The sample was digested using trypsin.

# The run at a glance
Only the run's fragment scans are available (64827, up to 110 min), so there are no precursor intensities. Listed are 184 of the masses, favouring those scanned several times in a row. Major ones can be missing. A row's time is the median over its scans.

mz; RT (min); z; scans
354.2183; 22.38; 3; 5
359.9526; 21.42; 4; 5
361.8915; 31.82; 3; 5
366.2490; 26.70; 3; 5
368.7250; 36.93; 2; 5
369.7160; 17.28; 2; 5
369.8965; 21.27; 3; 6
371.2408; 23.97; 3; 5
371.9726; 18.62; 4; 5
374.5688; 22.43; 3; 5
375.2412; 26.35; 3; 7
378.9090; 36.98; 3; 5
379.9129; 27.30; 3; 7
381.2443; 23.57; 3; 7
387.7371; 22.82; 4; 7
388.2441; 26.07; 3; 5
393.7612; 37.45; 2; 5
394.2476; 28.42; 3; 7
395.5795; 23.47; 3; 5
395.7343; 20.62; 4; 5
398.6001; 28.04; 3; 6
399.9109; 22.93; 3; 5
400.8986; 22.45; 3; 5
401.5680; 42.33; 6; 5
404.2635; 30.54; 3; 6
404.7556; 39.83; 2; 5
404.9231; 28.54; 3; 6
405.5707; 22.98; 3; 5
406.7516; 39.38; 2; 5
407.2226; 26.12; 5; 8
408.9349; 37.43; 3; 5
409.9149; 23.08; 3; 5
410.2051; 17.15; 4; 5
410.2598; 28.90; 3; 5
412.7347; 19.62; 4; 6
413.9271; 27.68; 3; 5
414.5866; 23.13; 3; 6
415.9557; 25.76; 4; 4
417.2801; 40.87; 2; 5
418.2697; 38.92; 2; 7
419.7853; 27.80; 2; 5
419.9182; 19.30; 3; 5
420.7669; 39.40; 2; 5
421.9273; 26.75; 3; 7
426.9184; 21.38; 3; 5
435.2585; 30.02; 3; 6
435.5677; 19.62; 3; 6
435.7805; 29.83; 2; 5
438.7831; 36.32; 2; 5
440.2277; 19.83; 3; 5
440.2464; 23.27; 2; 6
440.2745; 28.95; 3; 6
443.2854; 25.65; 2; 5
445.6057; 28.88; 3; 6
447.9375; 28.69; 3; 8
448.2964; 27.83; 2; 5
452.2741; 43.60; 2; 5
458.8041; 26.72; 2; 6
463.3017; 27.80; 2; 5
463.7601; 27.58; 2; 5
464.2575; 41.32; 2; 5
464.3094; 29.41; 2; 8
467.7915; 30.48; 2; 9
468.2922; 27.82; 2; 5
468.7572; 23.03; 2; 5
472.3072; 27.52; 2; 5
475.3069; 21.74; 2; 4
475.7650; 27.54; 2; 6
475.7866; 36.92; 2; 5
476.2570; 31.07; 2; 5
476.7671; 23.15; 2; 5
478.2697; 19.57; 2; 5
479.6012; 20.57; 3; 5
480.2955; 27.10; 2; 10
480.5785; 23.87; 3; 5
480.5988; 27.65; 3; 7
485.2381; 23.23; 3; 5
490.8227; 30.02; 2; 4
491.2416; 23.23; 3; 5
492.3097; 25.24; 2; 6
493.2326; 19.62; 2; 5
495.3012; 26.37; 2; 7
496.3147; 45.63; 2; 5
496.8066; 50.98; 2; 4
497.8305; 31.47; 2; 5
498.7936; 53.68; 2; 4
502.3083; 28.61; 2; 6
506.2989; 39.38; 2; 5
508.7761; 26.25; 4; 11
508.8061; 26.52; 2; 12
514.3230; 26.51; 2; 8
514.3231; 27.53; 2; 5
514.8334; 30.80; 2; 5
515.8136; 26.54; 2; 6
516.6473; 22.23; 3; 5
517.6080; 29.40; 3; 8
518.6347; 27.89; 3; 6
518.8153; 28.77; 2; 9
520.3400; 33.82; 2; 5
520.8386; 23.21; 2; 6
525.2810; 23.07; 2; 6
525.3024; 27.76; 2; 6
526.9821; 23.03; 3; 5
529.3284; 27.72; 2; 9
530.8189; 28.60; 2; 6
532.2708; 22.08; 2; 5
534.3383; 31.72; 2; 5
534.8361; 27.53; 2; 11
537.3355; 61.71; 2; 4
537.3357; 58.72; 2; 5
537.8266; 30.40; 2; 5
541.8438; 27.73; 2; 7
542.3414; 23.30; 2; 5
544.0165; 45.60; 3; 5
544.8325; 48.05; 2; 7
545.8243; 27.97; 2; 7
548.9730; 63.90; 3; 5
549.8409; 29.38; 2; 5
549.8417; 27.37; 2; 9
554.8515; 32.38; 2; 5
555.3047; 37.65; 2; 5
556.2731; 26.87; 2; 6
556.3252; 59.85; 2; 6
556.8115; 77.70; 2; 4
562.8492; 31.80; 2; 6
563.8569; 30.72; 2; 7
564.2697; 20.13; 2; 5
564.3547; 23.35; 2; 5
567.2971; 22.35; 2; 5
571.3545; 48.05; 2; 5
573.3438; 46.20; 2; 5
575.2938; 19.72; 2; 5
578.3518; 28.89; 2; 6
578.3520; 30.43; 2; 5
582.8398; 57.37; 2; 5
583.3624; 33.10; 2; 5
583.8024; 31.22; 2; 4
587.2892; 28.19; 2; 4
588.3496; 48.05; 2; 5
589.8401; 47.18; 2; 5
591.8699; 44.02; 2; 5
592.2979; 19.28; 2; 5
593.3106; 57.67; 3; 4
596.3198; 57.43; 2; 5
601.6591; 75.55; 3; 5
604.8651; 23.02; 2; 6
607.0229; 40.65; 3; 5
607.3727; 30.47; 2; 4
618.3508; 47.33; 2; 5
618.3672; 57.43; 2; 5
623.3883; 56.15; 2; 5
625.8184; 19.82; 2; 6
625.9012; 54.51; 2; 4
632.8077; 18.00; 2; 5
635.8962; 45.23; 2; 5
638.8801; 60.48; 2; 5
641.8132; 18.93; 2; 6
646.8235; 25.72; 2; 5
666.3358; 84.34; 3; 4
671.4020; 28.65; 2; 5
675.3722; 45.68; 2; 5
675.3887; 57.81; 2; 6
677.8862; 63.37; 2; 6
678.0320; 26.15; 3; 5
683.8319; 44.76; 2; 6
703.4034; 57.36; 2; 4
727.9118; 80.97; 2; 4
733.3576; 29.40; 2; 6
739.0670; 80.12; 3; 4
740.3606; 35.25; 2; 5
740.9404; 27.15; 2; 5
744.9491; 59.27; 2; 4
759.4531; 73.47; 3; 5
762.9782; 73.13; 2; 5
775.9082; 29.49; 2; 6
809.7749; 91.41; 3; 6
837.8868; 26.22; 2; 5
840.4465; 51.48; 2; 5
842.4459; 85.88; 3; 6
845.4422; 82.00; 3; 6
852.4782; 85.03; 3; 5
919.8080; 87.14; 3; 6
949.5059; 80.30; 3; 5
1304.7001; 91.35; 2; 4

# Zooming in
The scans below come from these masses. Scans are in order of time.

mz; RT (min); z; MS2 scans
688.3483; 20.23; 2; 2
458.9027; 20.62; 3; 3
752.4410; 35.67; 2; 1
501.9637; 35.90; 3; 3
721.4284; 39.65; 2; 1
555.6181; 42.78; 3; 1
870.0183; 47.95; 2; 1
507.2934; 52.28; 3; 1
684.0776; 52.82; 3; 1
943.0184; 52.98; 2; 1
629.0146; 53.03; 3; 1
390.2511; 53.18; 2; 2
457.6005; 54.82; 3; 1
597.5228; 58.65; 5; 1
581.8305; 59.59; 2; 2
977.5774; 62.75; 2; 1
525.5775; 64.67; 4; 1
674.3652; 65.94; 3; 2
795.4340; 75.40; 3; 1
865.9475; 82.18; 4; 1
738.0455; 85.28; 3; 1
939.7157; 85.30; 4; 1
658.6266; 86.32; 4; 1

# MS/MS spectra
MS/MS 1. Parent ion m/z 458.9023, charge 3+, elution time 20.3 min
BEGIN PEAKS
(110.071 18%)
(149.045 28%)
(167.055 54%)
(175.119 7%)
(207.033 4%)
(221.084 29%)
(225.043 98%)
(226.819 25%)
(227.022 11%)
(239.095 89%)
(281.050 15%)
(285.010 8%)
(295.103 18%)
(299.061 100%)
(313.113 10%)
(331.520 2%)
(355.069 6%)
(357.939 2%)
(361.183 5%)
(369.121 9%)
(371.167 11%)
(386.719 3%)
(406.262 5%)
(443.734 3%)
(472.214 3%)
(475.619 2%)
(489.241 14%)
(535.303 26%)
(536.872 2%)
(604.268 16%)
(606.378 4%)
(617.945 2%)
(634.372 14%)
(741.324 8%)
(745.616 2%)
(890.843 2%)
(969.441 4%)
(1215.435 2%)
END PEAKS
Ion assignments: y_1 (175.119); y_3 (361.183); y_4 (489.241); y_5 (604.268); y_6 (741.324); y_6++ (371.167); y_8 (969.441); b_1 (406.262); b_2 (535.303); b_3 (634.372); b_5++ (443.734); y_4-NH3 (472.214); a_3 (606.378); imm H (110.071)
ID: (tmtpro)-TEVHDQGER
Assignment confidence: confident
Lower-ranked matches: n/a

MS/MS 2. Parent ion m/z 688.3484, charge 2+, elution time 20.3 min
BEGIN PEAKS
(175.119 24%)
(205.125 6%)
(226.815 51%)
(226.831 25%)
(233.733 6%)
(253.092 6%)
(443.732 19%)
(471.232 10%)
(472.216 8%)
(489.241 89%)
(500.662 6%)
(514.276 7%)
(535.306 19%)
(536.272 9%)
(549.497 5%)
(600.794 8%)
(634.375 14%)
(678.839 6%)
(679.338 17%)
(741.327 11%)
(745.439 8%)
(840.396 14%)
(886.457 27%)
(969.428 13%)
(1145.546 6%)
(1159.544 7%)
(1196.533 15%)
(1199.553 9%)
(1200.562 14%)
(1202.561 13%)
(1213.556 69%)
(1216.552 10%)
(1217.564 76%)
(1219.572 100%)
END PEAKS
Ion assignments: y_1 (175.119); y_4 (489.241); y_6 (741.327); y_7 (840.396); y_8 (969.428); b_2 (535.306); b_3 (634.375); b_5 (886.457); b_5++ (443.732); b_7++ (536.272); b_8++ (600.794); y_4-H2O (471.232); y_4-NH3 (472.216); precursor-H2O++ (678.839); precursor-NH3++ (679.338); internal HD (253.092)
ID: (tmtpro)-TEVHDQGER as its M+1 isotope
Assignment confidence: confident
Lower-ranked matches: n/a

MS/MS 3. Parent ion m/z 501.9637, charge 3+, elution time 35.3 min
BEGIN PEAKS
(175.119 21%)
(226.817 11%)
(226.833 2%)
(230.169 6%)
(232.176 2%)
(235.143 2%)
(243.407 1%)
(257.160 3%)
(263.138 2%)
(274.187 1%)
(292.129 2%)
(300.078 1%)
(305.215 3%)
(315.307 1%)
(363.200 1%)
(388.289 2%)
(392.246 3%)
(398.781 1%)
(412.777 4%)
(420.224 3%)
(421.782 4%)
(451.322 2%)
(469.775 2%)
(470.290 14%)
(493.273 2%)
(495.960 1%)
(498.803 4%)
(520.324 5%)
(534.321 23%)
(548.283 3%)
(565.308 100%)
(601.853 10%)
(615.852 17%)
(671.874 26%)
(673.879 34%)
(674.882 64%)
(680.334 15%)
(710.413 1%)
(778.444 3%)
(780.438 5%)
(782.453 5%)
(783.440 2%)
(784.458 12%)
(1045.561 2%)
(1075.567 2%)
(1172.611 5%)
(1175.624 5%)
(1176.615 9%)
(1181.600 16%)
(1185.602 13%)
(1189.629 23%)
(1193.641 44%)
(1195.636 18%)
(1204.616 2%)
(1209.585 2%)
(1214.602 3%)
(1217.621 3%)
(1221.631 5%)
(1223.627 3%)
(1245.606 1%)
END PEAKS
Ion assignments: y_1 (175.119); y_2 (274.187); y_5 (565.308); y_6 (680.334); b_1 (392.246); b_2++ (412.777); b_3++ (470.290); b_4++ (498.803); b_5++ (534.321); b_6++ (615.852); y_2-NH3 (257.160); y_3-NH3 (420.224); y_5-NH3 (548.283); precursor-H2O+++ (495.960); internal GAY (292.129); whole tag (305.215)
ID: (tmtpro)-SK(tmtpro)DGAYVR
Assignment confidence: confident
Lower-ranked matches: n/a

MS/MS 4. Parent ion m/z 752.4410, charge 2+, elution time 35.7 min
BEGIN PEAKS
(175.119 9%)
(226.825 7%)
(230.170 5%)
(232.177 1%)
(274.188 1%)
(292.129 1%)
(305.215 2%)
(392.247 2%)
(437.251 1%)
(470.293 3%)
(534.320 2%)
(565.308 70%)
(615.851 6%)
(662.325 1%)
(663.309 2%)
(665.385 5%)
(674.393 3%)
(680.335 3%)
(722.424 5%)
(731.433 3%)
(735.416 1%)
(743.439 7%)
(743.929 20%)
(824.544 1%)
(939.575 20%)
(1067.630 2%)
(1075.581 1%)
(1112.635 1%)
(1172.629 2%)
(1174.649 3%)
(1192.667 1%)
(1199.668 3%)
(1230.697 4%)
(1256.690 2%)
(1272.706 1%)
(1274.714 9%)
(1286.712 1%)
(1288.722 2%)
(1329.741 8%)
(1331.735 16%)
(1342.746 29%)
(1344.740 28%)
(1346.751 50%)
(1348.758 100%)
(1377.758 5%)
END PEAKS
The same neutral mass as scan 3, at another charge and at about the same time. Recurring here: scan 3's b_1, b_5++, b_6++, y_1, y_2, y_5 and y_6.
Ion assignments: y_1 (175.119); y_2 (274.188); y_3 (437.251); y_5 (565.308); y_6 (680.335); y_7 (1112.635); b_1 (392.247); b_2 (824.544); b_3 (939.575); b_5 (1067.630); b_5++ (534.320); b_6 (1230.697); b_6++ (615.851); b_7++ (665.385); y_6-H2O (662.325); y_6-NH3 (663.309); precursor-H2O++ (743.439); precursor-NH3++ (743.929); internal GAY (292.129); whole tag (305.215)
ID: (tmtpro)-SK(tmtpro)DGAYVR
Assignment confidence: confident
Lower-ranked matches: n/a

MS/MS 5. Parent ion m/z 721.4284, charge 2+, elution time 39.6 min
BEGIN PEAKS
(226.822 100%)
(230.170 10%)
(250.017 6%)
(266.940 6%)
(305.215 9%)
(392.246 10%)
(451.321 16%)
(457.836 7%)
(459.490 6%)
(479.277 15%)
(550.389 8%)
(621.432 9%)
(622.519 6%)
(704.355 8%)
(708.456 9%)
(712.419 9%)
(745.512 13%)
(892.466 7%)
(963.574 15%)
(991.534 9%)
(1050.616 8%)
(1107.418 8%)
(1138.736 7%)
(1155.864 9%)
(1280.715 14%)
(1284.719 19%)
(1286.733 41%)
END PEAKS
Ion assignments: y_1 (451.321); y_2 (550.389); y_3 (621.432); y_4 (708.456); y_7 (963.574); y_8 (1050.616); b_1 (392.246); b_2 (479.277); b_7 (892.466); b_8 (991.534); precursor-H2O++ (712.419); whole tag (305.215)
ID: (tmtpro)-SSPSASAVK(tmtpro)
Assignment confidence: confident
Lower-ranked matches: n/a

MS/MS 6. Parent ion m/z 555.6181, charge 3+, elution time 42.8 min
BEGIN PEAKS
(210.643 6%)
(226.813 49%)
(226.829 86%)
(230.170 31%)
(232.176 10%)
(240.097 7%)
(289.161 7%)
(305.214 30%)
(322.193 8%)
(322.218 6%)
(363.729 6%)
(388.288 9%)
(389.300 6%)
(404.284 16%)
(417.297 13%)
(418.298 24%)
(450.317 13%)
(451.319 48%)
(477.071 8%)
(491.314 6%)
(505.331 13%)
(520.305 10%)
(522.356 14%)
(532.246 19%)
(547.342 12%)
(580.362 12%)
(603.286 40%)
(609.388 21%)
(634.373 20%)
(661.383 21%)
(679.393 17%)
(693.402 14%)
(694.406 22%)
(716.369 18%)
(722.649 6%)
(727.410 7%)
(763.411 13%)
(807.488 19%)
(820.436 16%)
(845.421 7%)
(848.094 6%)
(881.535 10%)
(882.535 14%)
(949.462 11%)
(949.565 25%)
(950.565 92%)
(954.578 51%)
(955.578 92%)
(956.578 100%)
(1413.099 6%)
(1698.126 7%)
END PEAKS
Ion assignments: y_2 (289.161); y_4 (532.246); y_5 (603.286); y_6 (716.369); y_7 (845.421); b_1 (404.284); b_2 (505.331); b_3 (634.373); b_4 (763.411); b_5 (820.436); whole tag (305.214)
ID: (tmtpro)-VTEEGELANENR
Assignment confidence: confident
Lower-ranked matches: n/a

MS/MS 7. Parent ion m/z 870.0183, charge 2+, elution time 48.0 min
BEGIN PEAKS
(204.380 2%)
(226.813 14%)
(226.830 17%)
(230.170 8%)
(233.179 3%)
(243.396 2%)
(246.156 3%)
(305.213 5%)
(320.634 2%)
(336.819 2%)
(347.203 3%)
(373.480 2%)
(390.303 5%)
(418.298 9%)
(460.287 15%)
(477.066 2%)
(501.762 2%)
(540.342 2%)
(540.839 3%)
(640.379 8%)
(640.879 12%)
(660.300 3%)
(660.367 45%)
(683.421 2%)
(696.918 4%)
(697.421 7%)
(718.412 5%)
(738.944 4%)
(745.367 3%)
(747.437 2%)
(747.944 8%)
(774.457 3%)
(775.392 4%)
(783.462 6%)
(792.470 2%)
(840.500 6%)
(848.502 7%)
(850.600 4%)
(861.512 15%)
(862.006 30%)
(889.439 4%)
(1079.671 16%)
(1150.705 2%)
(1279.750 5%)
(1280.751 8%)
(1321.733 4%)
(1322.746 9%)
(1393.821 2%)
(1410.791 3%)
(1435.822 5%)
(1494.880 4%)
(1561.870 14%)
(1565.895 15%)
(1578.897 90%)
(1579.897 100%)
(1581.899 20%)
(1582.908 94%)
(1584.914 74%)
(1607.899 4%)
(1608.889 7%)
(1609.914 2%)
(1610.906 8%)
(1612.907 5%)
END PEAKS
Ion assignments: y_2 (246.156); y_3 (347.203); y_4 (460.287); y_6 (660.367); y_7 (775.392); y_8 (889.439); y_9 (1321.733); b_1 (418.298); b_2 (850.600); b_4 (1079.671); b_5 (1150.705); b_6 (1279.750); b_6++ (640.379); b_7++ (696.918); b_8++ (747.437); b_9-NH3++ (774.457); a_1 (390.303); precursor-NH3++ (861.512); whole tag (305.213); b_6++ isotope (640.879); precursor-NH3++ isotope (862.006); b_6 isotope (1280.751)
ID: (tmtpro)-IK(tmtpro)NDAELTAR
Assignment confidence: confident
Lower-ranked matches: n/a

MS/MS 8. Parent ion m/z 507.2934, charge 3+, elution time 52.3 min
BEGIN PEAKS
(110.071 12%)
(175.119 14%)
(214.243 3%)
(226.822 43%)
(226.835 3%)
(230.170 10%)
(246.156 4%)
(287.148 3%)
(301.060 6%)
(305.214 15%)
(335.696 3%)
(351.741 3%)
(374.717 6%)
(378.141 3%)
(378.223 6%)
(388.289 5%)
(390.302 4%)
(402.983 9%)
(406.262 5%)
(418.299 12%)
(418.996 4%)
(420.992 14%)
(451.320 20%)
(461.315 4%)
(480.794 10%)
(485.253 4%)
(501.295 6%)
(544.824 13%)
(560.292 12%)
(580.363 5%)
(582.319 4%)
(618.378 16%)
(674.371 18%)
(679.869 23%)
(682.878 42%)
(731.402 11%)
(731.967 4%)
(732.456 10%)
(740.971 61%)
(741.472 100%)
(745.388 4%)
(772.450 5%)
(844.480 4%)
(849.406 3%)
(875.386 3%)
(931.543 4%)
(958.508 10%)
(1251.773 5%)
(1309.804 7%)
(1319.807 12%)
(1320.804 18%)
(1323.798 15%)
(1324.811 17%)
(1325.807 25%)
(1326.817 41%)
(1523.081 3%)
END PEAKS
Ion assignments: y_1 (175.119); y_2 (246.156); y_4 (560.292); y_6 (772.450); y_8 (958.508); b_1 (406.262); b_4++ (374.717); b_6++ (480.794); b_7++ (544.824); b_4-NH3 (731.402); b_5-NH3 (844.480); precursor-H2O+++ (501.295); whole tag (305.214)
ID: (tmtpro)-TRGELVQWAR
Assignment confidence: fairly confident
Lower-ranked matches: n/a

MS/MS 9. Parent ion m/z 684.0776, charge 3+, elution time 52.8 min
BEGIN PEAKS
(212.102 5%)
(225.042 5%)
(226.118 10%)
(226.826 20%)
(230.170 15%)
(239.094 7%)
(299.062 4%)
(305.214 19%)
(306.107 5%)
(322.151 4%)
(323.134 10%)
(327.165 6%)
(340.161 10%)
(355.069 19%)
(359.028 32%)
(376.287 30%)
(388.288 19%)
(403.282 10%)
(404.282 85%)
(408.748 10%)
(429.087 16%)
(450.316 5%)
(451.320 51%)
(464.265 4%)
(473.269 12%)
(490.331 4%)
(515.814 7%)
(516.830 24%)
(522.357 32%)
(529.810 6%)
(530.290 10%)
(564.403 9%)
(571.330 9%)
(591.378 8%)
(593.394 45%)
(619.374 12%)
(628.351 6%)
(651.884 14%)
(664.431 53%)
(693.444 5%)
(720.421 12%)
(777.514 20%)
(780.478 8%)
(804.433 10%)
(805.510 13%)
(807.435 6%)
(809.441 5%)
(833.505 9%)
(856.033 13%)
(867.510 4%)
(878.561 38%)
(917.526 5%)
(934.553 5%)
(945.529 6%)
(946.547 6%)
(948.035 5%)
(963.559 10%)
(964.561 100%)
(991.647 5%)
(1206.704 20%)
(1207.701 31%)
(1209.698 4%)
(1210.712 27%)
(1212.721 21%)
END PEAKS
Ion assignments: y_1 (451.320); y_2 (522.357); y_3 (593.394); y_4 (664.431); y_5 (777.514); y_6 (878.561); y_7 (991.647); y_10++ (805.510); y_11++ (856.033); b_2 (212.102); b_3 (340.161); b_7++ (530.290); b_3-H2O (322.151); b_3-NH3 (323.134); b_9-H2O++ (628.351); internal PQT (327.165); internal TGK(tmtpro) (591.378); internal GK(tmtpro)E (619.374); internal TGK(tmtpro)E (720.421); internal PQTGK(tmtpro)E (945.529); whole tag (305.214)
ID: NPQTGK(tmtpro)EITIAAAK(tmtpro)
Assignment confidence: confident
Lower-ranked matches: n/a

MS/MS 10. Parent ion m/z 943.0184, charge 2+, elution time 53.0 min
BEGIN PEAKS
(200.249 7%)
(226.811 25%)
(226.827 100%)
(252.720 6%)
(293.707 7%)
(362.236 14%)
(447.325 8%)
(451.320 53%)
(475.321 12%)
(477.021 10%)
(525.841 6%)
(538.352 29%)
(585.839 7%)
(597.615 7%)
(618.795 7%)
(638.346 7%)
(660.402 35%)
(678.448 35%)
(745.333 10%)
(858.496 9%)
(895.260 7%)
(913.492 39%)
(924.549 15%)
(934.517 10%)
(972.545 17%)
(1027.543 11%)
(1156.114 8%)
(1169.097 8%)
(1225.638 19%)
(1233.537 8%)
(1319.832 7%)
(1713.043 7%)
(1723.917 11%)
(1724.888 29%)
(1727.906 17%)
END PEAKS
Ion assignments: y_1 (451.320); y_2 (538.352); y_5 (913.492); y_6 (1027.543); y_8 (1225.638); b_1 (362.236); b_2 (475.321); b_4 (660.402); b_6 (858.496); b_7 (972.545); a_2 (447.325)
ID: (tmtpro)-GLGQPTNPYDSK(tmtpro)
Assignment confidence: confident
Lower-ranked matches: n/a

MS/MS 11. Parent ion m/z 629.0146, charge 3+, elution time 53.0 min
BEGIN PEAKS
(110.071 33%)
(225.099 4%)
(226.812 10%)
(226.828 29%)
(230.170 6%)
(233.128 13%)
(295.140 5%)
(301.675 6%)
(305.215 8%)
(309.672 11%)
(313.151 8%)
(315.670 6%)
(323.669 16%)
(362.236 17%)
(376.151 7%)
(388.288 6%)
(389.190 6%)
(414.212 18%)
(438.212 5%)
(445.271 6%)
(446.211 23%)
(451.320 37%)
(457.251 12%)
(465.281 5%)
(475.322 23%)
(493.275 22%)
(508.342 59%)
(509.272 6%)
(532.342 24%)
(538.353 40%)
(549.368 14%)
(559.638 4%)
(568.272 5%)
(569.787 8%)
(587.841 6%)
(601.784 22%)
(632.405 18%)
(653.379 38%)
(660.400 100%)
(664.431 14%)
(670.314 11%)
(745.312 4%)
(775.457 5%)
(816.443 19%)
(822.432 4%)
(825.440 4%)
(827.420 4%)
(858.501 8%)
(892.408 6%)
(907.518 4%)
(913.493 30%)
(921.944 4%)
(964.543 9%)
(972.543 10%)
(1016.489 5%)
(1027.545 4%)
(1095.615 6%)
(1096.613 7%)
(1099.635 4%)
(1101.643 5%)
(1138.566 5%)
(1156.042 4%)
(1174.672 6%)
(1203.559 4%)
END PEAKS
Same neutral mass as scan 10, in a different charge state and at about the same time. Recurring here: scan 10's b_2, b_4, b_6, b_7, y_1, y_2, y_5 and y_6.
Ion assignments: y_1 (451.320); y_2 (538.353); y_3 (653.379); y_4 (816.443); y_5 (913.493); y_5++ (457.251); y_6 (1027.545); b_1 (362.236); b_2 (475.322); b_3 (532.342); b_4 (660.400); b_6 (858.501); b_7 (972.543); a_4 (632.405); internal PTN-H2O (295.140); internal PTN (313.151); internal PYD (376.151); whole tag (305.215)
ID: (tmtpro)-GLGQPTNPYDSK(tmtpro)
Assignment confidence: confident
Lower-ranked matches: n/a

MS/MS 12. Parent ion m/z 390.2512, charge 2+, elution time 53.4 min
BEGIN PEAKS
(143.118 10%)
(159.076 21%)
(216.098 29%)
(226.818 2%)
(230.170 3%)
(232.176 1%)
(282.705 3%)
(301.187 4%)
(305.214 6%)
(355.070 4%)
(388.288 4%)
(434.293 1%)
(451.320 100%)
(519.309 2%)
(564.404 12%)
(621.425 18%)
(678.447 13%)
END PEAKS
Ion assignments: no ion series assigned
ID: unassigned

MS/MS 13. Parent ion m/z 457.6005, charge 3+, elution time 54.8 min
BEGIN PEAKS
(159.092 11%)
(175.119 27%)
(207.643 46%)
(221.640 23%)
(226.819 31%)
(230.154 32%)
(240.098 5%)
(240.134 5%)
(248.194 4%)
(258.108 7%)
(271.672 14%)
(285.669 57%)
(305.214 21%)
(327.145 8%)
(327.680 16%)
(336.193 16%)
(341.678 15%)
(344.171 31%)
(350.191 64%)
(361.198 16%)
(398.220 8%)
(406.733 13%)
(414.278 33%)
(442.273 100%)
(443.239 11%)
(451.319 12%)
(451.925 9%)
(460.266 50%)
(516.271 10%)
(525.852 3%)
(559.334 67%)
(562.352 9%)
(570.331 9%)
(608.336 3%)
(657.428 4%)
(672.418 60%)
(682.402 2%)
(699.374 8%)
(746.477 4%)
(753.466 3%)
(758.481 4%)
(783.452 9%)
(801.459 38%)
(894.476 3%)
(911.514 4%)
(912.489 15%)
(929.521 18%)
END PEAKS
Ion assignments: y_1 (175.119); y_2 (361.198); y_3 (460.266); y_4 (559.334); y_5 (672.418); y_6 (801.459); y_7 (929.521); b_1 (442.273); b_1++ (221.640); b_2 (570.331); b_2++ (285.669); b_3 (699.374); b_3++ (350.191); b_4++ (406.733); y_2-NH3 (344.171); y_3-NH3 (443.239); y_6-H2O (783.452); y_7-NH3 (912.489); b_3-NH3++ (341.678); b_4-NH3++ (398.220); a_1 (414.278); precursor-NH3+++ (451.925); internal QE-H2O (240.098); internal QE (258.108); imm W (159.092); whole tag (305.214)
ID: (tmtpro)-HQELVVWR
Assignment confidence: confident
Lower-ranked matches: n/a

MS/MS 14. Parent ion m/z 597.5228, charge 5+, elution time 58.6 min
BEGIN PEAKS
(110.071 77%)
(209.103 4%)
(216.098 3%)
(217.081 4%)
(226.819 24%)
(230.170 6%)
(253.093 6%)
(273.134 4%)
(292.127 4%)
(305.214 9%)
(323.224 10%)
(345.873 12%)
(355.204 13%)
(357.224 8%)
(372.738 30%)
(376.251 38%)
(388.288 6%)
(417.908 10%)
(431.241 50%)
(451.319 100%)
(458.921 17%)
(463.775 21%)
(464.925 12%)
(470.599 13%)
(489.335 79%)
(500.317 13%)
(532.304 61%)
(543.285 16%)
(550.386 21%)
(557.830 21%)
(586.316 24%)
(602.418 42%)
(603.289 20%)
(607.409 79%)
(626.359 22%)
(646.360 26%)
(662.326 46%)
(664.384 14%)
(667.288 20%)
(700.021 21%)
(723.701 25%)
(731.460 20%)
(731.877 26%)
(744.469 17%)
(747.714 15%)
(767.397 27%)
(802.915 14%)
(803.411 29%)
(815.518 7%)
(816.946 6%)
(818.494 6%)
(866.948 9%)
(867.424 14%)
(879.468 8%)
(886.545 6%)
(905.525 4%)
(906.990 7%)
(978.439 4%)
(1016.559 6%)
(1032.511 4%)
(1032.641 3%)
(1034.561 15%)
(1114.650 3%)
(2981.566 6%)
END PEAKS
Ion assignments: y_1 (451.319); y_2 (550.386); y_3 (607.409); y_4 (744.469); y_4++ (372.738); y_6 (886.545); y_7++ (500.317); y_8 (1114.650); y_8++ (557.830); y_9++ (626.359); y_9+++ (417.908); y_14++ (906.990); b_1 (376.251); b_2 (489.335); b_3 (602.418); b_4 (731.460); b_5 (818.494); b_6 (905.525); b_7 (1034.561); b_8++ (586.316); b_10++ (731.877); b_11++ (767.397); b_12++ (802.915); b_13++ (866.948); b_15+++ (662.326); b_16+++ (700.021); b_17+++ (723.701); y_13-NH3++ (816.946); b_7-H2O (1016.559); internal AH (209.103); internal ES (217.081); internal HD (253.093); internal YQ (292.127); imm H (110.071); whole tag (305.214)
ID: (tmtpro)-ALLESSEHYQAAQHDLAAHGVK(tmtpro)
Assignment confidence: confident
Lower-ranked matches: n/a

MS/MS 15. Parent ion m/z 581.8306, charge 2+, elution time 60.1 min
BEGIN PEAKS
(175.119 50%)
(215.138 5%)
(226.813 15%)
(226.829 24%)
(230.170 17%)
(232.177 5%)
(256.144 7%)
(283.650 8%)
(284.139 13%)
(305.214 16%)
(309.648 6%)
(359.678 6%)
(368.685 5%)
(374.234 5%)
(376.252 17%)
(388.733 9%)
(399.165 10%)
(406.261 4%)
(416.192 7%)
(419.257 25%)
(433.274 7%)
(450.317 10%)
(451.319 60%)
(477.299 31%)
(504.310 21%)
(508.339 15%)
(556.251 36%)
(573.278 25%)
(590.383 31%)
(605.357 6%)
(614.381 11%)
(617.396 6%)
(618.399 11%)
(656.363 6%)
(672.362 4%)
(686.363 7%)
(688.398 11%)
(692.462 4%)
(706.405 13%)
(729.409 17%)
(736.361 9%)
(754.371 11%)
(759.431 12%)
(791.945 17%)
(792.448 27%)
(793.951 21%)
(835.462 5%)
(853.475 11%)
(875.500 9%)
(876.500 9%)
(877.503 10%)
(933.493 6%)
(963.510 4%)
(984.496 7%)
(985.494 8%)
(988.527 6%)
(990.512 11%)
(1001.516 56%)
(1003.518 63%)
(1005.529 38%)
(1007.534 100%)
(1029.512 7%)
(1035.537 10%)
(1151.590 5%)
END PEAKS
Ion assignments: y_1 (175.119); y_4 (573.278); y_5 (686.363); b_1 (376.252); b_2 (477.299); b_3 (590.383); y_4-NH3 (556.251); whole tag (305.214)
ID: (tmtpro)-ATIPWDR
Assignment confidence: leaning
Lower-ranked matches: n/a

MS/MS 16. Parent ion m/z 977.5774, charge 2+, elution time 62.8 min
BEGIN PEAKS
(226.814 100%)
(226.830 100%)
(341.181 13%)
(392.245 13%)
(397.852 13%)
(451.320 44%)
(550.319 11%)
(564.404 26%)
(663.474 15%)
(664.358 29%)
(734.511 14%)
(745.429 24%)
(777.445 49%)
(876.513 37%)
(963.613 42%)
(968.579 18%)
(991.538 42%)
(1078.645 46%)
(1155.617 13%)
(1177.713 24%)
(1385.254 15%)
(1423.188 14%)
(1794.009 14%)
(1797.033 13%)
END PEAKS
Ion assignments: y_1 (451.320); y_2 (564.404); y_3 (663.474); y_4 (734.511); y_7 (963.613); y_8 (1078.645); y_9 (1177.713); b_1 (392.245); b_3 (550.319); b_4 (664.358); b_5 (777.445); b_6 (876.513); b_7 (991.538); precursor-H2O++ (968.579)
ID: (tmtpro)-SSANIVN(deam)GATAVIK(tmtpro)
Assignment confidence: confident
Lower-ranked matches: n/a

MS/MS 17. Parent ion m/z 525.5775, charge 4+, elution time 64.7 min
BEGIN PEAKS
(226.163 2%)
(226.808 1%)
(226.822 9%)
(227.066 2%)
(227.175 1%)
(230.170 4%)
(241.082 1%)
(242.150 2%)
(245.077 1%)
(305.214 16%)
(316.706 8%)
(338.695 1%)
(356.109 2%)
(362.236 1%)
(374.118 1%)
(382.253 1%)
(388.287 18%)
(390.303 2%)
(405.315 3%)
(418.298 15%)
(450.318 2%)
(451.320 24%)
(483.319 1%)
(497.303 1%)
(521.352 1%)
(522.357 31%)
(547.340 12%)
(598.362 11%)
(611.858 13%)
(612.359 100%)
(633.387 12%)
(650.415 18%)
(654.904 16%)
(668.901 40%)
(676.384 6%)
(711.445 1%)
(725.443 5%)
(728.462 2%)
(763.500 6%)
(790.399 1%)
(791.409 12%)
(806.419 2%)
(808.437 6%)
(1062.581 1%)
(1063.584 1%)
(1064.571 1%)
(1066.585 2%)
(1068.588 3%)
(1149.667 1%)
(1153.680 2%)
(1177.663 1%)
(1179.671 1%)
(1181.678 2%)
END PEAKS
Ion assignments: y_1 (451.320); y_1++ (226.163); y_2 (522.357); y_3 (650.415); y_4 (763.500); y_4++ (382.253); b_1 (418.298); b_2 (547.340); b_3 (676.384); b_4 (791.409); b_5++ (612.359); b_6++ (668.901); b_7++ (725.443); y_3-NH3 (633.387); a_1 (390.303); internal ED-H2O (227.066); internal IL (227.175); internal LQ (242.150); internal ED (245.077); internal EED-H2O (356.109); internal EED (374.118); internal EEDK(tmtpro) (806.419); whole tag (305.214)
ID: (tmtpro)-IEEDK(tmtpro)ILQAK(tmtpro)
Assignment confidence: confident
Lower-ranked matches: n/a

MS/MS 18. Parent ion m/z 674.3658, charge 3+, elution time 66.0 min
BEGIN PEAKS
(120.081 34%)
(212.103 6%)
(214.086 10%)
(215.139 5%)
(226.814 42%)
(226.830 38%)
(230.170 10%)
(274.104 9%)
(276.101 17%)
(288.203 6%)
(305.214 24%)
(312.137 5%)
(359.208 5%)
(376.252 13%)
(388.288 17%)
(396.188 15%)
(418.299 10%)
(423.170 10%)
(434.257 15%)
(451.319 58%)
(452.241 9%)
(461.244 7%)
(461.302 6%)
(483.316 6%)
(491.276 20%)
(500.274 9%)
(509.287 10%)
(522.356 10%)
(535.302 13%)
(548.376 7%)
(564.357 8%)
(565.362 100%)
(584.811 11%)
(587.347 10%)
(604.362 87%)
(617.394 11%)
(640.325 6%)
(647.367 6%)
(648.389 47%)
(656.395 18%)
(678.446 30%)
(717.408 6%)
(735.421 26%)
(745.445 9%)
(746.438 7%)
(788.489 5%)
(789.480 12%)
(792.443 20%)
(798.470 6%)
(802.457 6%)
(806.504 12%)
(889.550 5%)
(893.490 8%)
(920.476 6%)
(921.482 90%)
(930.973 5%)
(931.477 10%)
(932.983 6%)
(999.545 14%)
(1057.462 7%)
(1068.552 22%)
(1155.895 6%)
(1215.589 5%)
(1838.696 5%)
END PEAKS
Ion assignments: y_1 (451.319); y_2 (565.362); y_3 (678.446); y_4 (806.504); b_1 (434.257); b_2 (535.302); b_3 (648.389); b_4 (735.421); b_5 (792.443); b_6 (921.482); b_7 (1068.552); b_8 (1215.589); y_4-H2O (788.489); y_4-NH3 (789.480); b_4-H2O (717.408); a_6 (893.490); internal TL (215.139); internal SGE (274.104); internal M(ox)Q (276.101); internal FM(ox)Q (423.170); imm F (120.081); whole tag (305.214)
ID: (tmtpro)-ETLSGEFM(ox)QINK(tmtpro)
Assignment confidence: confident
Lower-ranked matches: n/a

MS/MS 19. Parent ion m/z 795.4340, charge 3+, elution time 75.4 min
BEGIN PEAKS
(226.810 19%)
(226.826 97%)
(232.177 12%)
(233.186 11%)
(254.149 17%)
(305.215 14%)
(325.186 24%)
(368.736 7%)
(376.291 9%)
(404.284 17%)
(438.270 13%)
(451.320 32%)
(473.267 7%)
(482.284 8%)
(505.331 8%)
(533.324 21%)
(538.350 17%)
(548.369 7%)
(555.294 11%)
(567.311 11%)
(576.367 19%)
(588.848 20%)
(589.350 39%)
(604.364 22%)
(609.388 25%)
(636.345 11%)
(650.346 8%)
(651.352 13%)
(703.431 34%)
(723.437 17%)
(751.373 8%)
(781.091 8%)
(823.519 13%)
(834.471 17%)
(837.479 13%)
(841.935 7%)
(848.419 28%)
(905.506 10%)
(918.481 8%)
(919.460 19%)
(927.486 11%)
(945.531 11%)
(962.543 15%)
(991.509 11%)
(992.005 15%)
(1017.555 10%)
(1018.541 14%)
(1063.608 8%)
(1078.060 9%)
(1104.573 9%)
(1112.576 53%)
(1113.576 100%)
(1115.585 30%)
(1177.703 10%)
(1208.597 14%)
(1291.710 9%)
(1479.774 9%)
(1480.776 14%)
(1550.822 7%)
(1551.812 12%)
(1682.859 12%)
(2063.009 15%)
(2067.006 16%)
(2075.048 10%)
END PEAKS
Ion assignments: y_1 (451.320); y_3++ (368.736); y_6 (1063.608); y_7++ (588.848); y_8 (1291.710); y_10 (1479.774); y_11 (1550.822); b_1 (404.284); b_2 (533.324); b_3 (604.364); b_4 (703.431); b_5 (834.471); b_6 (905.506); b_7 (962.543); b_9 (1208.597); y_5-NH3 (945.531); y_5-NH3++ (473.267); a_1 (376.291); a_2 (505.331); a_3 (576.367); whole tag (305.215); y_10 isotope (1480.776)
ID: (tmtpro)-VEAVMAGMDITPEREK(tmtpro)
Assignment confidence: confident
Lower-ranked matches: n/a

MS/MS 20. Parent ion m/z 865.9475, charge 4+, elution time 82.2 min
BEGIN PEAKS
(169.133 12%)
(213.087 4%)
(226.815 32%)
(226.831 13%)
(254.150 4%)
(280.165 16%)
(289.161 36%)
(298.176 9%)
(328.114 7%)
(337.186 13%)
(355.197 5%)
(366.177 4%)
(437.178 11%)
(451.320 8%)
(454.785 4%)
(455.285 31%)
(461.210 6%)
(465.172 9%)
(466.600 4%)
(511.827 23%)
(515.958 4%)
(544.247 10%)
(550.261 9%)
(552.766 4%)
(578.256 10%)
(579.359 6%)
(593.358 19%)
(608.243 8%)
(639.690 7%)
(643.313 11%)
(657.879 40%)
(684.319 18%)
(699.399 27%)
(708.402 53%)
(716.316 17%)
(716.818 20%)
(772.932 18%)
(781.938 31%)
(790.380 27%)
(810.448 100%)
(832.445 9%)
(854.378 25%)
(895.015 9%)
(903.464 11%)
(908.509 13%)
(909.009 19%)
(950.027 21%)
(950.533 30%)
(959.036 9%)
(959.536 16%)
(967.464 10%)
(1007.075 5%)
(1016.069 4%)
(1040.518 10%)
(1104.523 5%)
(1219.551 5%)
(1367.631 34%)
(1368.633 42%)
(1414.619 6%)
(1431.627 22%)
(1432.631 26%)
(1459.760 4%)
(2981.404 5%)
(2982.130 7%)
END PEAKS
Ion assignments: y_2 (289.161); y_4 (461.210); y_5 (608.243); y_7 (854.378); y_8 (967.464); y_9 (1104.523); y_9++ (552.766); y_10 (1219.551); y_12 (1431.627); y_12++ (716.316); b_3++ (455.285); b_4++ (511.827); b_5++ (593.358); b_6++ (657.879); b_7++ (708.402); b_8++ (781.938); b_9++ (810.448); b_11++ (908.509); b_12++ (959.036); y_6-CH4SO (643.313); y_7-CH4SO (790.380); y_8-CH4SO (903.464); y_9-CH4SO (1040.518); y_9-NH3++ (544.247); y_12-CH4SO (1367.631); y_12-CH4SO++ (684.319); b_7-H2O++ (699.399); b_8-H2O++ (772.932); b_12-H2O++ (950.027); internal PD (213.087); internal GPV (254.150); internal PVT-H2O (280.165); internal PVT (298.176); internal PDD (328.114); internal GPVT (355.197); internal DHL (366.177); internal PDDH (465.172); internal PDDHL (578.256); y_12++ isotope (716.818); b_11++ isotope (909.009); b_12-H2O++ isotope (950.533); b_12++ isotope (959.536); y_12-CH4SO isotope (1368.633); y_12 isotope (1432.631)
ID: (tmtpro)-K(tmtpro)GDIYETFGPVTIPDDHLFVM(ox)GDNR
Assignment confidence: confident
Lower-ranked matches: n/a

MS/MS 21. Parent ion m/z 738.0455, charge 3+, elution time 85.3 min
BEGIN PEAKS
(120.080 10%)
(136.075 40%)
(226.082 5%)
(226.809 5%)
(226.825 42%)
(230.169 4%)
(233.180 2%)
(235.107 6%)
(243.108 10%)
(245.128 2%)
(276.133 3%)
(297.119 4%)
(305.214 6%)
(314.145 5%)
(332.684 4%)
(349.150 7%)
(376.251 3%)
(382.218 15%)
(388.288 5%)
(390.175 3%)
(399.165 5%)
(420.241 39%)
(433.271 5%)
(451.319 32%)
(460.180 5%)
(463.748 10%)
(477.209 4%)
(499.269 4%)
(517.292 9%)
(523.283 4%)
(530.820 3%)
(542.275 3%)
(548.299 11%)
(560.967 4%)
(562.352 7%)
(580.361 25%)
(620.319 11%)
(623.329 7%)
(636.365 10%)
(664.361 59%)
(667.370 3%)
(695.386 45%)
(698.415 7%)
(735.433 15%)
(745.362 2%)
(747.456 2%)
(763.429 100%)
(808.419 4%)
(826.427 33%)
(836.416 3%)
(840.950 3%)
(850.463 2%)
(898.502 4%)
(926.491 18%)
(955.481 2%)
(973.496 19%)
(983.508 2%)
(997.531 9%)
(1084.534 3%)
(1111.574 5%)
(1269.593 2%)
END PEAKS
Ion assignments: y_1 (451.319); y_2 (580.361); y_3 (695.386); y_4 (826.427); y_5 (973.496); b_1 (420.241); b_2 (517.292); b_3 (664.361); b_4 (763.429); b_5 (926.491); b_6 (997.531); b_7 (1111.574); y_2-H2O (562.352); y_4-H2O (808.419); y_5-H2O (955.481); y_6-NH3 (1084.534); y_6-H2O++ (542.275); a_3 (636.365); a_4 (735.433); a_5 (898.502); internal YA (235.107); internal NQ (243.108); internal PF (245.128); internal QF (276.133); internal ANQ (314.145); internal YAN (349.150); internal NQF (390.175); internal YANQ (477.209); imm F (120.080); imm Y (136.075); whole tag (305.214)
ID: (tmtpro)-DPFVYANQFMDEK(tmtpro)
Assignment confidence: confident
Lower-ranked matches: n/a

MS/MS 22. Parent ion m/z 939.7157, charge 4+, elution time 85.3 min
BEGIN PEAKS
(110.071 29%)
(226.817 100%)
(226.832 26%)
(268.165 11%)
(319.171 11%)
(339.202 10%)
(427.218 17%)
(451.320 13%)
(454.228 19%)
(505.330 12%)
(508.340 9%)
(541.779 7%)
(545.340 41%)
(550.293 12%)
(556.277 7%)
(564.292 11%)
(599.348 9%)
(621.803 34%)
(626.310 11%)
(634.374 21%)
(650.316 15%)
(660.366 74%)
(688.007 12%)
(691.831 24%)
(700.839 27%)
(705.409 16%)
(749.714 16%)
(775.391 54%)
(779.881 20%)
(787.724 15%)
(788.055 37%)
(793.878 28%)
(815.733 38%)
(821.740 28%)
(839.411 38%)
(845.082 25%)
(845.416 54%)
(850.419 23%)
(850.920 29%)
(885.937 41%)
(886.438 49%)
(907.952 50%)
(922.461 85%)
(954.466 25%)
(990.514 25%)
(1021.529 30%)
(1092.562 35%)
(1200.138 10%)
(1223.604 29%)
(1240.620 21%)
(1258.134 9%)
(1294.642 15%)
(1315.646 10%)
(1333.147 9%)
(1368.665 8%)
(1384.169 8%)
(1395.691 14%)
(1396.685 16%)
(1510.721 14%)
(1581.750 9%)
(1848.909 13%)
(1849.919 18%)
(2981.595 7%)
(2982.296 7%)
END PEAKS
Ion assignments: y_3 (319.171); y_5 (545.340); y_6 (660.366); y_7 (775.391); y_8 (922.461); y_9 (1021.529); y_10 (1092.562); y_11 (1223.604); y_12 (1294.642); y_13 (1395.691); y_14 (1510.721); y_15 (1581.750); y_18 (1848.909); b_2 (505.330); b_3 (634.374); b_4 (705.409); b_7 (990.514); b_8++ (564.292); b_9++ (621.803); b_10++ (650.316); b_11++ (700.839); b_12++ (793.878); b_13++ (850.419); b_14++ (885.937); b_15++ (954.466); b_17+++ (688.007); b_20+++ (787.724); b_22+++ (845.082); y_16-NH3++ (839.411); b_11-H2O++ (691.831); internal PGL (268.165); internal PGLA (339.202); internal PGLAD (454.228); imm H (110.071); b_20+++ isotope (788.055); b_22+++ isotope (845.416); b_13++ isotope (850.920); b_14++ isotope (886.438); y_13 isotope (1396.685); y_18 isotope (1849.919)
ID: (tmtpro)-SLEANNGHDGTWIAHPGLADTAMAVFN(deam)DILGSR
Assignment confidence: confident
Lower-ranked matches: n/a

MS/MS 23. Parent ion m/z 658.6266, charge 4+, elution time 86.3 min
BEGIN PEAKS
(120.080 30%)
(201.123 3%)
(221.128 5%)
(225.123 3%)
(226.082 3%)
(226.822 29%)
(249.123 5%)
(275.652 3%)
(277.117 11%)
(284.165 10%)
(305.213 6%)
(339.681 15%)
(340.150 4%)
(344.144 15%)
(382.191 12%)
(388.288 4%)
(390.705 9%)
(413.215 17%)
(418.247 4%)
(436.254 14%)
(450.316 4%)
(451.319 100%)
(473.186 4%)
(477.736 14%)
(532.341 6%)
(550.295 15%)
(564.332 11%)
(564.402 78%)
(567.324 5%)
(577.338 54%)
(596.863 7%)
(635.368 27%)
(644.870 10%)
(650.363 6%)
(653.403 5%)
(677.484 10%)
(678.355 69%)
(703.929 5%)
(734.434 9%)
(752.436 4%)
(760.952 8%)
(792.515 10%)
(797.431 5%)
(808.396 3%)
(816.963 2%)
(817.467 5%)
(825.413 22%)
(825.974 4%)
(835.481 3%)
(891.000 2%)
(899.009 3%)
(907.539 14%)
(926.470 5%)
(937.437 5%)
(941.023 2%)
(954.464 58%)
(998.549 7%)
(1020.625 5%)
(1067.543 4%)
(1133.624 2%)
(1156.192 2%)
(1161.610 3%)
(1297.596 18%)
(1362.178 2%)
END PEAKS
Ion assignments: y_6++ (532.341); y_7++ (596.863); y_8++ (653.403); y_9++ (703.929); y_10++ (760.952); y_12++ (899.009); b_3 (564.332); b_4 (635.368); b_5 (734.434); b_6 (835.481); y_10-NH3++ (752.436); y_11-NH3++ (816.963); y_13-NH3++ (941.023); b_6-H2O (817.467); imm F (120.080); whole tag (305.213)
ID: (tmtpro)-TSAAVTFENTIETIELK(tmtpro)R
Assignment confidence: confident
Lower-ranked matches: n/a
Likely interfering peptide: (tmtpro)-MNQFEIDDLLK(tmtpro), charge 3, m/z 658.70; its peaks: y_1 (451.319); b_2 (550.295); y_2 (564.402); y_3 (677.484); b_3 (678.355); y_4 (792.515); y_5 (907.539); b_5 (954.464); y_6 (1020.625); b_6 (1067.543); b_8 (1297.596)

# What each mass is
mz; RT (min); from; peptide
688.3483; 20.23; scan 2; (tmtpro)-TEVHDQGER as its M+1 isotope
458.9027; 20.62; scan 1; (tmtpro)-TEVHDQGER
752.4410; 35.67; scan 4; (tmtpro)-SK(tmtpro)DGAYVR
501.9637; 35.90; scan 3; (tmtpro)-SK(tmtpro)DGAYVR
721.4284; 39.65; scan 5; (tmtpro)-SSPSASAVK(tmtpro)
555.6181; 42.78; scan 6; (tmtpro)-VTEEGELANENR
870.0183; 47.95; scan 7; (tmtpro)-IK(tmtpro)NDAELTAR
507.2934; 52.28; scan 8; (tmtpro)-TRGELVQWAR
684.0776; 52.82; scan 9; NPQTGK(tmtpro)EITIAAAK(tmtpro)
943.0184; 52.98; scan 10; (tmtpro)-GLGQPTNPYDSK(tmtpro)
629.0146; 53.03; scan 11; (tmtpro)-GLGQPTNPYDSK(tmtpro)
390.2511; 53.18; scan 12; unlabelled
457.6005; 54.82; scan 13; (tmtpro)-HQELVVWR
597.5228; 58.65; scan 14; (tmtpro)-ALLESSEHYQAAQHDLAAHGVK(tmtpro)
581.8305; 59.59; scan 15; (tmtpro)-ATIPWDR (uncertain)
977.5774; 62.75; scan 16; (tmtpro)-SSANIVN(deam)GATAVIK(tmtpro)
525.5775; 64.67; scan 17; (tmtpro)-IEEDK(tmtpro)ILQAK(tmtpro)
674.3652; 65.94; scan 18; (tmtpro)-ETLSGEFM(ox)QINK(tmtpro)
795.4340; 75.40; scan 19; (tmtpro)-VEAVMAGMDITPEREK(tmtpro)
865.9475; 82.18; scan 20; (tmtpro)-K(tmtpro)GDIYETFGPVTIPDDHLFVM(ox)GDNR
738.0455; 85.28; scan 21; (tmtpro)-DPFVYANQFMDEK(tmtpro)
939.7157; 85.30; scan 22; (tmtpro)-SLEANNGHDGTWIAHPGLADTAMAVFN(deam)DILGSR
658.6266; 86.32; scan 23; (tmtpro)-TSAAVTFENTIETIELK(tmtpro)R